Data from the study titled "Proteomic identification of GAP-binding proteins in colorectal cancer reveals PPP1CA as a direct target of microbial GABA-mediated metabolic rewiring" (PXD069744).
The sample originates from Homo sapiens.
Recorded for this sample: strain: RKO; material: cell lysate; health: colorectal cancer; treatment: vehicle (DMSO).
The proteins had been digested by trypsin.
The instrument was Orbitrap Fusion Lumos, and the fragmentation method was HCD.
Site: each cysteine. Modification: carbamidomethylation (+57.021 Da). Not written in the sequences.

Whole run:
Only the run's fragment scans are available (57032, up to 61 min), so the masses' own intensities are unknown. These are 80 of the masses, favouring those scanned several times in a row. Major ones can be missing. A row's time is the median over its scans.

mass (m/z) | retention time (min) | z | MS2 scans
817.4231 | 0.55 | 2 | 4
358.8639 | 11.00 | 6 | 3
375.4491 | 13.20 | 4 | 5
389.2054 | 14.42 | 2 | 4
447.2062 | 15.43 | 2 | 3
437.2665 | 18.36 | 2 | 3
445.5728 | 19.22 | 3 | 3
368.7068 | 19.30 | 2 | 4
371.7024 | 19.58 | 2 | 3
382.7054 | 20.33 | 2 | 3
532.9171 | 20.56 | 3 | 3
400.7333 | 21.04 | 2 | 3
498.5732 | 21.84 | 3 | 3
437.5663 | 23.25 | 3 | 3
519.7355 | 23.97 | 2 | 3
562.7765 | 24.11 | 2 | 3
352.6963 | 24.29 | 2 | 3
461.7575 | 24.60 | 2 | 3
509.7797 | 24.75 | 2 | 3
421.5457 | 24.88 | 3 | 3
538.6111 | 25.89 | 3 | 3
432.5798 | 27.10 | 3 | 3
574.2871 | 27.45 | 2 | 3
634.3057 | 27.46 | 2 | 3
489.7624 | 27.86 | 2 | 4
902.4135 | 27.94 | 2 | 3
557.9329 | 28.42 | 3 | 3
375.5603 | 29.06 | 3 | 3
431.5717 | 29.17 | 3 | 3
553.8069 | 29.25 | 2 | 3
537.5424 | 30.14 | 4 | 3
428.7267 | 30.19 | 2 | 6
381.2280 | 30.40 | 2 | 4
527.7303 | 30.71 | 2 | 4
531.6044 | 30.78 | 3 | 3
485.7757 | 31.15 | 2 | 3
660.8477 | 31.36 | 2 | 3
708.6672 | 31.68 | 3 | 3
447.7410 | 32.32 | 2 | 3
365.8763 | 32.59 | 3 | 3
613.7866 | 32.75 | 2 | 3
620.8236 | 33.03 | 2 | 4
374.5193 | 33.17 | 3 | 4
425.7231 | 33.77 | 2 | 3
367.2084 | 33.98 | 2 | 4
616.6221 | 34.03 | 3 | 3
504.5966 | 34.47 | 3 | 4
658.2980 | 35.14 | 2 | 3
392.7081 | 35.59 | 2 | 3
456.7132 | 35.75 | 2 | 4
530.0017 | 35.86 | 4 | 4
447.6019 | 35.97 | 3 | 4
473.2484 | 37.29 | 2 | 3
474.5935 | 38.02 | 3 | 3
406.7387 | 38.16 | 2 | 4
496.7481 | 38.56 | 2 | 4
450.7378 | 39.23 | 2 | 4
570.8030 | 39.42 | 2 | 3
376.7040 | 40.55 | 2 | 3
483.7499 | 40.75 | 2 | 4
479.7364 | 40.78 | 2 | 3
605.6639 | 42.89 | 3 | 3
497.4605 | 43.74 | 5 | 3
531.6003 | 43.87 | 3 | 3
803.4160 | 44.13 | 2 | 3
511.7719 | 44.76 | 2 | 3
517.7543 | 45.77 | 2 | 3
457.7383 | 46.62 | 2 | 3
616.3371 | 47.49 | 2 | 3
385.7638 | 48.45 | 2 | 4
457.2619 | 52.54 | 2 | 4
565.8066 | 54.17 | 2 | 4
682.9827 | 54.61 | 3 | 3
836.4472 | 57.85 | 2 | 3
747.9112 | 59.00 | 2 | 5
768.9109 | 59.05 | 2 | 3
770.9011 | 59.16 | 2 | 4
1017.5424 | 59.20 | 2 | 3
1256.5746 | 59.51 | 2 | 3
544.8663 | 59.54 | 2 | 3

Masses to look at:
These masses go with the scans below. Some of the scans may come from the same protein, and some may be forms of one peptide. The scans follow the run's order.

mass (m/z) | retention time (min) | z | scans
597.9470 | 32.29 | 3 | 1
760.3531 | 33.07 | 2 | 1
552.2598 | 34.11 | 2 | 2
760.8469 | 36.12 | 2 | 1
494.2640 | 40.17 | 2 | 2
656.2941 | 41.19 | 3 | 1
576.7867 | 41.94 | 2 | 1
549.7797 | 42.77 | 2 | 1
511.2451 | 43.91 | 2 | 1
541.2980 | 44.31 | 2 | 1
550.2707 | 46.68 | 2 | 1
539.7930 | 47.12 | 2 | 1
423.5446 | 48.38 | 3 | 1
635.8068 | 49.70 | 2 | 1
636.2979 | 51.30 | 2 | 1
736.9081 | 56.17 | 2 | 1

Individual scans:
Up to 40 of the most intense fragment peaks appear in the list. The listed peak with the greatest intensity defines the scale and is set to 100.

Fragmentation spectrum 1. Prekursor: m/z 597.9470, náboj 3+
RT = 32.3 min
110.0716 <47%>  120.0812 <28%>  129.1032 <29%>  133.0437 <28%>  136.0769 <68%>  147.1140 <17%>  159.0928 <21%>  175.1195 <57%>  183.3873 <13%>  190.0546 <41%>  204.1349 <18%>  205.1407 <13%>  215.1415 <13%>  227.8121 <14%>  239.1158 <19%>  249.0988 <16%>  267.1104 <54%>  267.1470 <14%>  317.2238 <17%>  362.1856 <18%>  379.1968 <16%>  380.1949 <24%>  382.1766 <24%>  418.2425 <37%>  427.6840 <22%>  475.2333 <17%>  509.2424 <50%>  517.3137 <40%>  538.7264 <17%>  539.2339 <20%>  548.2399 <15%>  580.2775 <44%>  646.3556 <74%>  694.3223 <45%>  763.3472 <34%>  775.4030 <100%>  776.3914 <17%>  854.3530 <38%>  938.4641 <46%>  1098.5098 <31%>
Possible identities:
  HELQ(deam)ANCYEEVKDR (high, 90%)
Assignments: y1 175.1195; y3 418.2425; y4 517.3137; y5 646.3556; y6 775.4030; y7 938.4641; y8 1098.5098; y12(2+) 763.3472; b2 267.1104; b3 380.1949; b4 509.2424; b5 580.2775; b6 694.3223; b7 854.3530; b7(2+) 427.6840; y6-H2O(2+) 379.1968; b2-H2O 249.0988; b3-H2O 362.1856; a2 239.1158; immonium H 110.0716; immonium C(cam) 133.0437; immonium Y 136.0769

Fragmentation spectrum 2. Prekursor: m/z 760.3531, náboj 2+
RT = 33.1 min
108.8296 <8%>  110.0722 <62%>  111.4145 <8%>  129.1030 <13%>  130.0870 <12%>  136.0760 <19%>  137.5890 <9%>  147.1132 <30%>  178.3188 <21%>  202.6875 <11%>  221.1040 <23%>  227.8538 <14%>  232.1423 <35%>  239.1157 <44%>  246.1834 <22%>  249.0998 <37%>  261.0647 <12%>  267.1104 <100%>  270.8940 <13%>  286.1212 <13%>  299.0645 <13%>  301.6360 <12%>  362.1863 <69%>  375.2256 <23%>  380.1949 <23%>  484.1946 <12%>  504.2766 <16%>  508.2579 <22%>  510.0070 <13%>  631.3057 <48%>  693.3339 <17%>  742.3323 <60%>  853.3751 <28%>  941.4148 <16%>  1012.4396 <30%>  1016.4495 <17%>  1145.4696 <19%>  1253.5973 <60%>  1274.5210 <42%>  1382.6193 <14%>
Possible identities:
  HELQANCYEEVK (very high, 99%)
Assignments: y1 147.1132; y2 246.1834; y3 375.2256; y4 504.2766; y7 941.4148; y8 1012.4396; y10 1253.5973; y11 1382.6193; b2 267.1104; b3 380.1949; b4 508.2579; b6 693.3339; b7 853.3751; b8 1016.4495; b9 1145.4696; b10 1274.5210; y1-H2O 129.1030; y1-NH3 130.0870; b2-H2O 249.0998; b3-H2O 362.1863; a2 239.1157; immonium H 110.0722; immonium Y 136.0760

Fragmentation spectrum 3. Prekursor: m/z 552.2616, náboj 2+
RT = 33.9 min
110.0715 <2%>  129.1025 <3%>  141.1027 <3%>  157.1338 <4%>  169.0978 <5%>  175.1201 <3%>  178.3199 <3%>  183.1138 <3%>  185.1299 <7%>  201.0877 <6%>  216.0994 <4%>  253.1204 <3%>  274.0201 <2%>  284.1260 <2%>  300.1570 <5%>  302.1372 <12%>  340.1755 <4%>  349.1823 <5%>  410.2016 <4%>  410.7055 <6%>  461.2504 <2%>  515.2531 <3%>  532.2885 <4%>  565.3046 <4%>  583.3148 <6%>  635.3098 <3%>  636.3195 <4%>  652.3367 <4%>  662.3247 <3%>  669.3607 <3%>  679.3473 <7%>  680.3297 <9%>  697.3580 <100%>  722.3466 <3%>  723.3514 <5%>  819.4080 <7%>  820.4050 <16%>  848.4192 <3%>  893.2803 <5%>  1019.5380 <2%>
Possible identities: none found

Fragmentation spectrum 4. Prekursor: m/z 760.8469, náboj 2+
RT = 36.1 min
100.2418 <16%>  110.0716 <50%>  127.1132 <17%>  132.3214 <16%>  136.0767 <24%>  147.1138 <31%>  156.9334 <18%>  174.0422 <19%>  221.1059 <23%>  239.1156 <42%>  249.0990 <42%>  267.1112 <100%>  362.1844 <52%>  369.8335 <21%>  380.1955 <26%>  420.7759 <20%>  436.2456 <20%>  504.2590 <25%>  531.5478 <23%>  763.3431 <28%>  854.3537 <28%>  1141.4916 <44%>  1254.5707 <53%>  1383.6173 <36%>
Compared with scan 2, this peptide measures about 0.99 Da heavier. Shared peaks include scan 2's b2, b3 and y1. Moved by the same mass: scan 2's b7 to 854.3537, y10 to 1254.5707, y11 to 1383.6173.
Possible identities:
  HELQ(deam)ANCYEEVK (moderate, 75%)
  HELQAN(deam)CYEEVK (very low, 20%)
The site of the modification is ambiguous.
Assignments, assuming the first: y1 147.1138; y9 1141.4916; y10 1254.5707; y11 1383.6173; b2 267.1112; b3 380.1955; b7 854.3537; b2-H2O 249.0990; b3-H2O 362.1844; a2 239.1156; immonium H 110.0716; immonium Y 136.0767

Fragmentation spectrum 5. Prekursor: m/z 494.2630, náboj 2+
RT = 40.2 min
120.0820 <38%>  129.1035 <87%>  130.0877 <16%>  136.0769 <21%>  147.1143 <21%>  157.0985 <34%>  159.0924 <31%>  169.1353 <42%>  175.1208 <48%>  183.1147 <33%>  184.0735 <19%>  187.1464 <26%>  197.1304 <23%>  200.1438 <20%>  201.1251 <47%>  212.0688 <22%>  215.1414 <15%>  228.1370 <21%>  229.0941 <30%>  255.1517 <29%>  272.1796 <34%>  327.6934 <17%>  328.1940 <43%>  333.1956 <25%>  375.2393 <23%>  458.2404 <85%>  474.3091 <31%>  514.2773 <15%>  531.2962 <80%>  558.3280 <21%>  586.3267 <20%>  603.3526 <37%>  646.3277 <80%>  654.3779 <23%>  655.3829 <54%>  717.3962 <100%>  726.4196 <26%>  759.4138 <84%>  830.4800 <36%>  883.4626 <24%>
Possible identities:
  EVLDQVER (low, 50%)
  NNLNPTWK via the M+1 peak (very low, 20%)
More than one sequence is compatible with the scan.
Assignments, assuming the first: y1 175.1208; y4 531.2962; y5 646.3277; y6 759.4138; a2 201.1251

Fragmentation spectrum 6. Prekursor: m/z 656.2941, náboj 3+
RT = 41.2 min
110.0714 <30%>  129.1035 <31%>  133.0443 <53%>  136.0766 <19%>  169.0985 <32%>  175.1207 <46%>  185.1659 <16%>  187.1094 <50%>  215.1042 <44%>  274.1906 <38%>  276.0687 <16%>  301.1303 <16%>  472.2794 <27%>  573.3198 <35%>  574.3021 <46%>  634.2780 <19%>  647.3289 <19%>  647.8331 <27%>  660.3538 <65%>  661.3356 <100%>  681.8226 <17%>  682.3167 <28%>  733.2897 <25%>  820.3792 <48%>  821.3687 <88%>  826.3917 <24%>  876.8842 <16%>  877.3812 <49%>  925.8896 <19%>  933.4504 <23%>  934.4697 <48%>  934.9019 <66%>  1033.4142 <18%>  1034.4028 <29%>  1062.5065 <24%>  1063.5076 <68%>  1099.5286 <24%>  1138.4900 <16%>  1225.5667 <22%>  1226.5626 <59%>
Possible identities:
  VDCTQHYELCSGNQ(deam)VR (low, 45%)
  VDCTQHYELCSGNQVR via the M+1 peak (very low, 35%)
  VDCTQ(deam)HYELCSGNQVR (very low, 10%)
  VDCTQHYELCSGN(deam)QVR (very low, 5%)
Assignments, assuming the first: y1 175.1207; y2 274.1906; y5 574.3021; y6 661.3356; y7 821.3687; y9 1063.5076; y10 1226.5626; y11(2+) 682.3167; y14(2+) 876.8842; b2 215.1042; b8 1033.4142; y15-NH3(2+) 925.8896; a2 187.1094; internal-DC 276.0687; immonium H 110.0714; immonium C(cam) 133.0443; immonium Y 136.0766

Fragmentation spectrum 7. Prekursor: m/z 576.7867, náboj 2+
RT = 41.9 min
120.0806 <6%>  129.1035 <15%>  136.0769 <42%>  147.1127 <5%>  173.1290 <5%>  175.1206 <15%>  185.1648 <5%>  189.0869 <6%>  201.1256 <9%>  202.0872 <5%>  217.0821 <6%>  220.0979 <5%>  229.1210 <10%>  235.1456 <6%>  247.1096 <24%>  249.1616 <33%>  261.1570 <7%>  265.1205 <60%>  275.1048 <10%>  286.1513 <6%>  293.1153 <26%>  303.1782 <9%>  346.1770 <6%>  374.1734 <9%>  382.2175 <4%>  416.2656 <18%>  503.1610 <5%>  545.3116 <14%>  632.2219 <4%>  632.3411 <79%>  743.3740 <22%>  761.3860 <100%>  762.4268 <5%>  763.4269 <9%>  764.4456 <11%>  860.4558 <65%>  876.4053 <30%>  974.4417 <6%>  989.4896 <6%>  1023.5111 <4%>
Possible identities:
  EYVESQ(deam)LQR (very high, 99%)
Assignments: y1 175.1206; y2 303.1782; y3 416.2656; y4 545.3116; y5 632.3411; y6 761.3860; y7 860.4558; y8 1023.5111; b2 293.1153; y2-NH3 286.1513; y6-H2O 743.3740; b2-H2O 275.1048; b3-H2O 374.1734; a2 265.1205; internal-ES-CO 189.0869; internal-VE-CO 201.1256; internal-ES 217.0821; internal-VE 229.1210; immonium Y 136.0769

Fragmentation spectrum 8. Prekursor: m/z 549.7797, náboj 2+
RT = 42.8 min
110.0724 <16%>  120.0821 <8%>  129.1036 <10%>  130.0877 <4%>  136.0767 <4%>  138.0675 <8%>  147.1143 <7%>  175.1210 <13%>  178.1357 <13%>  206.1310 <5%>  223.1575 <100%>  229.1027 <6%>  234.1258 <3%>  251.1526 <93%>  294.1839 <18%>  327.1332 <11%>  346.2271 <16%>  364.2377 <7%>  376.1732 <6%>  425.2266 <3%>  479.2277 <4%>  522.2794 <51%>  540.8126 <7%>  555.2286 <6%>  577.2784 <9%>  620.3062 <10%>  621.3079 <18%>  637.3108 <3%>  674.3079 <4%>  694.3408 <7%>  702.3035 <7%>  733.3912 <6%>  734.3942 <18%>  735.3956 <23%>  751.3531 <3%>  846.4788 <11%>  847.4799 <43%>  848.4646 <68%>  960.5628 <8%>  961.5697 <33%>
Possible identities:
  HLPNDPMFK (very high, 99%)
Assignments: y1 147.1143; y2 294.1839; y3 425.2266; y4 522.2794; y5 637.3108; y6 751.3531; b2 251.1526; b5 577.2784; y1-H2O 129.1036; y1-NH3 130.0877; a2 223.1575; internal-PM 229.1027; internal-PND 327.1332; internal-PMF 376.1732; internal-PNDPM 555.2286; internal-PNDPMF 702.3035; immonium H 110.0724; immonium F 120.0821
Looks chimeric with: HLLIGVSSDR, charge 2, m/z 548.82; its peaks: y1 175.1210; b3 364.2377; y6 620.3062; y7 733.3912; y8 846.4788

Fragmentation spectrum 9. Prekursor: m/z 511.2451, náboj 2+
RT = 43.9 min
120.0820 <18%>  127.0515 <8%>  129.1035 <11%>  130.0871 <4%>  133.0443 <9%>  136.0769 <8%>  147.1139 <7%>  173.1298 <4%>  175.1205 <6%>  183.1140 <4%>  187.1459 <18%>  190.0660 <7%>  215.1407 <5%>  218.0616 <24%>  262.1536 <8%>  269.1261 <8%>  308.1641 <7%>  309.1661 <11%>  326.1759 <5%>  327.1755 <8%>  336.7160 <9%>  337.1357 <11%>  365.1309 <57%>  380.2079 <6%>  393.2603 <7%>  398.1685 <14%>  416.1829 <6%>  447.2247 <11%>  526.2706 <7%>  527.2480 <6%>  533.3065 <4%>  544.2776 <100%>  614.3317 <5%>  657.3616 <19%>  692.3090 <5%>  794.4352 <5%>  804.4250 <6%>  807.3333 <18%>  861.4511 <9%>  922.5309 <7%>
Possible identities:
  CGFLPGNEK (very high, 99%)
Assignments: y1 147.1139; y4 447.2247; y5 544.2776; y6 657.3616; y7 804.4250; y8 861.4511; b2 218.0616; b3 365.1309; y1-H2O 129.1035; y1-NH3 130.0871; y5-H2O 526.2706; y5-NH3 527.2480; a1 133.0443; a2 190.0660; a3 337.1357; internal-PGN 269.1261; internal-PGNE 398.1685; immonium F 120.0820

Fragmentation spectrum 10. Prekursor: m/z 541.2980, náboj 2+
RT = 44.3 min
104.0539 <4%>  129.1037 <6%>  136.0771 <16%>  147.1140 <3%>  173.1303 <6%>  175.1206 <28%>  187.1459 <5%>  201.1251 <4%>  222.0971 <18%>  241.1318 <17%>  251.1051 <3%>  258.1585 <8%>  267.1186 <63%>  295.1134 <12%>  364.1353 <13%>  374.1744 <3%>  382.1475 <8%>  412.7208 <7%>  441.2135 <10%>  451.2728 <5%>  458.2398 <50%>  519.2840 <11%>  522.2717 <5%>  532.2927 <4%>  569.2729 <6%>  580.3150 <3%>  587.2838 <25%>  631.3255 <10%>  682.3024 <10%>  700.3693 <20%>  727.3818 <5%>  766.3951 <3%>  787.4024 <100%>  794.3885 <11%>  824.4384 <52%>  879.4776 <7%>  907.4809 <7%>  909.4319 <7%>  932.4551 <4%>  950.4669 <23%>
Possible identities:
  TRPFEYLR (very high, 99%)
Assignments: y1 175.1206; y3 451.2728; y4 580.3150; y5 727.3818; y6 824.4384; y6(2+) 412.7208; b2 258.1585; b5 631.3255; b6 794.3885; b7 907.4809; b2-NH3 241.1318; a6 766.3951; a7 879.4776; precursor-H2O(2+) 532.2927; internal-PFE 374.1744; immonium Y 136.0771
Looks chimeric with: MYSIEPADR, charge 2, m/z 541.26; its peaks: b2 295.1134; b3 382.1475; y4 458.2398; y5 587.2838; y6 700.3693; y7 787.4024; y8 950.4669

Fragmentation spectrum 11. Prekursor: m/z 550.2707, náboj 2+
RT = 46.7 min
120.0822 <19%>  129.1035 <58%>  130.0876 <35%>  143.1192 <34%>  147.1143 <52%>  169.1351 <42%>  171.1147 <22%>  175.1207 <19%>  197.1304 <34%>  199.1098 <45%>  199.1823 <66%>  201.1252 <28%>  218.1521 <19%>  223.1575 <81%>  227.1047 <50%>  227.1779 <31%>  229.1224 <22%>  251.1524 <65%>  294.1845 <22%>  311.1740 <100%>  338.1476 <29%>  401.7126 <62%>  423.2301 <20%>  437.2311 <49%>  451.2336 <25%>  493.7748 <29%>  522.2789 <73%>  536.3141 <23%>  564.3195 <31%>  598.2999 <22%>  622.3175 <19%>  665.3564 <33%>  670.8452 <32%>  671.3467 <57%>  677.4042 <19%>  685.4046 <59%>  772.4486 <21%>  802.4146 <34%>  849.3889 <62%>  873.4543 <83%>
Against scan 8, the neutral mass is about 0.98 Da heavier. The peaks in common include that scan's b2, y1, y2 and y4.
Possible identities:
  HLPN(deam)DPMFK (high, 95%)
Assignments: y1 147.1143; y2 294.1845; y4 522.2789; y7 849.3889; b2 251.1524; y1-H2O 129.1035; y1-NH3 130.0876; a2 223.1575; immonium F 120.0822

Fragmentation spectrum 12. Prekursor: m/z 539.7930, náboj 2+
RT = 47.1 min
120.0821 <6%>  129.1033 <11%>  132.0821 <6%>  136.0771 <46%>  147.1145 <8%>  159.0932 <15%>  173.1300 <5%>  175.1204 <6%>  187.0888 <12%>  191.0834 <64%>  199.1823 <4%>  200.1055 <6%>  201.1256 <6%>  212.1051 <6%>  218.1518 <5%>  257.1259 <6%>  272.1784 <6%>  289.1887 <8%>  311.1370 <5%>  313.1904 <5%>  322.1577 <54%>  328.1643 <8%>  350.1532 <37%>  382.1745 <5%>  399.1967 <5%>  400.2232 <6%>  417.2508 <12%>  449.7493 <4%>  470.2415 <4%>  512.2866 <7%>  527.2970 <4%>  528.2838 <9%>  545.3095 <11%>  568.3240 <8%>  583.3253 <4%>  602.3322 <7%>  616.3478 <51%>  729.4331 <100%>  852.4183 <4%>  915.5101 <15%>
Possible identities:
  YWLAQQAAK (very high, 99%)
Assignments: y1 147.1145; y2 218.1518; y3 289.1887; y4 417.2508; y5 545.3095; y6 616.3478; y7 729.4331; y8 915.5101; b2 350.1532; y1-H2O 129.1033; y2-NH3 201.1256; y4-NH3 400.2232; y5-NH3 528.2838; y8-NH3(2+) 449.7493; a2 322.1577; internal-AQ 200.1055; internal-QQ 257.1259; internal-LAQ 313.1904; internal-AQQ 328.1643; immonium Y 136.0771; immonium W 159.0932

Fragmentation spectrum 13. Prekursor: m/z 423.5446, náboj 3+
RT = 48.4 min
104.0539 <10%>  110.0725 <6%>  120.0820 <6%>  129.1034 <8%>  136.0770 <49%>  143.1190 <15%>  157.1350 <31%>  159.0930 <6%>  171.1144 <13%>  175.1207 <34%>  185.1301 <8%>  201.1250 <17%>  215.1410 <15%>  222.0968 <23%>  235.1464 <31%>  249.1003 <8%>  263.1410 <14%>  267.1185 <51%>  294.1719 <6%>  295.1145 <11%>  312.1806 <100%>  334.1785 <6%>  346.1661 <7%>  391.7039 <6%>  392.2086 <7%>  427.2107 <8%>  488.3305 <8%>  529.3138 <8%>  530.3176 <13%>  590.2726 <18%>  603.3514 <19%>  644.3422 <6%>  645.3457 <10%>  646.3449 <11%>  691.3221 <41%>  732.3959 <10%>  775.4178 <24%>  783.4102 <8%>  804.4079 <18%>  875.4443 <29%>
Possible identities:
  MYVALTYDHR (very high, 99%)
Assignments: y1 175.1207; y2 312.1806; y3 427.2107; y4 590.2726; y5 691.3221; y5(2+) 346.1661; y6 804.4079; y7 875.4443; b2 295.1145; y2-H2O 294.1719; a2 267.1185; internal-VA-CO 143.1190; internal-AL-CO 157.1350; internal-VA 171.1144; internal-AL 185.1301; internal-LT 215.1410; internal-YV-CO 235.1464; internal-YV 263.1410; internal-YVA 334.1785; immonium M 104.0539; immonium H 110.0725; immonium Y 136.0770

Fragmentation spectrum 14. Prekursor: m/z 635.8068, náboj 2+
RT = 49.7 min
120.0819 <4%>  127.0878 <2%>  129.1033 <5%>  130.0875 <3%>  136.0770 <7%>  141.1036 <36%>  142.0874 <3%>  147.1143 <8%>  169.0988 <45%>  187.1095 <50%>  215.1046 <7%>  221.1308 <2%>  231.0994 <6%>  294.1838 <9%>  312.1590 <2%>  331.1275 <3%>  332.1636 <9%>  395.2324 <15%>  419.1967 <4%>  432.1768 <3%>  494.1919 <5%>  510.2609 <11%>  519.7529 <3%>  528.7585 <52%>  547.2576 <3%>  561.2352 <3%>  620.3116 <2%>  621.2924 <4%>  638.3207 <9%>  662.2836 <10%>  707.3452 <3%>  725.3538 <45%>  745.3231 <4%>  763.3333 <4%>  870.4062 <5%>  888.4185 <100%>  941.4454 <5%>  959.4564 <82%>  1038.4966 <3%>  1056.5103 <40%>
Possible identities:
  DVPAYSQDTFK (very high, 99%)
Assignments: y1 147.1143; y2 294.1838; y3 395.2324; y4 510.2609; y5 638.3207; y6 725.3538; y7 888.4185; y8 959.4564; y9 1056.5103; y9(2+) 528.7585; b2 215.1046; b3 312.1590; y1-H2O 129.1033; y1-NH3 130.0875; y5-H2O 620.3116; y5-NH3 621.2924; y6-H2O 707.3452; y7-H2O 870.4062; y8-H2O 941.4454; y9-H2O 1038.4966; y9-H2O(2+) 519.7529; a2 187.1095; internal-PA-CO 141.1036; internal-PA 169.0988; internal-SQD 331.1275; internal-PAY 332.1636; internal-PAYS 419.1967; internal-SQDT 432.1768; internal-YSQD 494.1919; internal-PAYSQ 547.2576; internal-PAYSQD 662.2836; immonium F 120.0819; immonium Y 136.0770

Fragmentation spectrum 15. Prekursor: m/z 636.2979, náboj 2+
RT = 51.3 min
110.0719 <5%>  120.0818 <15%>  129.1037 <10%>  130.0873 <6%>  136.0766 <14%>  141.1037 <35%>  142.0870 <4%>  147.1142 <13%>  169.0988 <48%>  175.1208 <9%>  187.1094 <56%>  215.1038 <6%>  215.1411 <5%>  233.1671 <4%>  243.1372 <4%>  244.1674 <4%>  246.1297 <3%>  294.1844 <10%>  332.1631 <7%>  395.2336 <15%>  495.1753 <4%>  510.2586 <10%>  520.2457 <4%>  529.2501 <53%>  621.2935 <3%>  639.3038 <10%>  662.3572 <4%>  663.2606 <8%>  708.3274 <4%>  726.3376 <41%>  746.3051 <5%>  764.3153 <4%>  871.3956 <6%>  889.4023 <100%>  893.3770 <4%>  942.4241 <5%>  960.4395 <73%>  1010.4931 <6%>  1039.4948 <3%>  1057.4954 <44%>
Compared with scan 14, the neutral mass is about 0.98 Da heavier. Recurring here: scan 14's b2, y1, y2, y3 and y4. Shifted by that mass: scan 14's y5 to 639.3038, y6 to 726.3376, y7 to 889.4023, y8 to 960.4395, y9 to 1057.4954.
Possible identities:
  DVPAYSQ(deam)DTFK (very high, 99%)
Assignments: y1 147.1142; y2 294.1844; y3 395.2336; y4 510.2586; y5 639.3038; y6 726.3376; y7 889.4023; y8 960.4395; y9 1057.4954; y9(2+) 529.2501; b2 215.1038; y1-H2O 129.1037; y1-NH3 130.0873; y5-H2O 621.2935; y6-H2O 708.3274; y7-H2O 871.3956; y8-H2O 942.4241; y9-H2O(2+) 520.2457; a2 187.1094; internal-PA-CO 141.1037; internal-PA 169.0988; internal-PAY 332.1631; internal-YSQ(deam)D 495.1753; immonium F 120.0818; immonium Y 136.0766

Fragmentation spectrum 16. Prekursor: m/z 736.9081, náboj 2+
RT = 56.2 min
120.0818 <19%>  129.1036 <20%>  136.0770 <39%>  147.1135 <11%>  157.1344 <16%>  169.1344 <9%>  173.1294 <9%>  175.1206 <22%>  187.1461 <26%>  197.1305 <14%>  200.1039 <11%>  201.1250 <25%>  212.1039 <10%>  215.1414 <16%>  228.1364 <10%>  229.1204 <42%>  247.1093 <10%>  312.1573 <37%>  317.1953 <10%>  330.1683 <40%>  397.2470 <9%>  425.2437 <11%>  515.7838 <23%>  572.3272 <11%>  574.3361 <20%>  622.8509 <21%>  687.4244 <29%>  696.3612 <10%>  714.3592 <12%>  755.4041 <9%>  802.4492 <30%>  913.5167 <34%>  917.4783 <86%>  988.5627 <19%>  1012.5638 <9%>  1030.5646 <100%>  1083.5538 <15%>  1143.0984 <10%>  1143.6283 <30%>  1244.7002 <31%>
Possible identities:
  SLELIQNKEPSSK (high, 90%)
Assignments: y1 147.1135; y8 917.4783; y9 1030.5646; y9(2+) 515.7838; y10(2+) 572.3272; b2 201.1250; b3 330.1683; y1-H2O 129.1036; b3-H2O 312.1573; b4-H2O 425.2437; a2 173.1294

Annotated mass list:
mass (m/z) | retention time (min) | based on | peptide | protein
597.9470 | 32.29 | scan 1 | HELQ(deam)ANCYEEVKDR | CFL1
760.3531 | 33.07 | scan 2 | HELQANCYEEVK | CFL1
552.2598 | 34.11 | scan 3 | no label | -
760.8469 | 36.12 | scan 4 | HELQ(deam)ANCYEEVK (site uncertain) | CFL1
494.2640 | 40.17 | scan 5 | EVLDQVER (uncertain) | SRC, if the peptide is right
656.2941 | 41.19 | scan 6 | VDCTQHYELCSGNQ(deam)VR (modification uncertain) | TXNDC5
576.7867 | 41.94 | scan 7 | EYVESQ(deam)LQR | TXNDC5
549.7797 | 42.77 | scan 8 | HLPNDPMFK | CS
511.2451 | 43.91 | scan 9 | CGFLPGNEK | PSME2
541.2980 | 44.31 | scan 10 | TRPFEYLR | CNOT9
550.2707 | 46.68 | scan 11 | HLPN(deam)DPMFK | CS
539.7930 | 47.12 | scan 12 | YWLAQQAAK | MRPL9
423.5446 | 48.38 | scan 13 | MYVALTYDHR | DLST
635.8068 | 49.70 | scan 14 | DVPAYSQDTFK | RPN1
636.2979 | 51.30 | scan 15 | DVPAYSQ(deam)DTFK | RPN1
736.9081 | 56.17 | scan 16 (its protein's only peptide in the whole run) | SLELIQNKEPSSK | USP49 (rests on one peptide)

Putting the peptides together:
- Scans 1, 2 and 4: 2 peptides of Cofilin-1 (CFL1, P23528). These scans cover residues 133-146 of its 166 residues.
- Scans 6 and 7: 2 peptides of Thioredoxin domain-containing protein 5 (TXNDC5, Q8NBS9). These scans cover residues 245-260 and 288-296 of its 432 residues.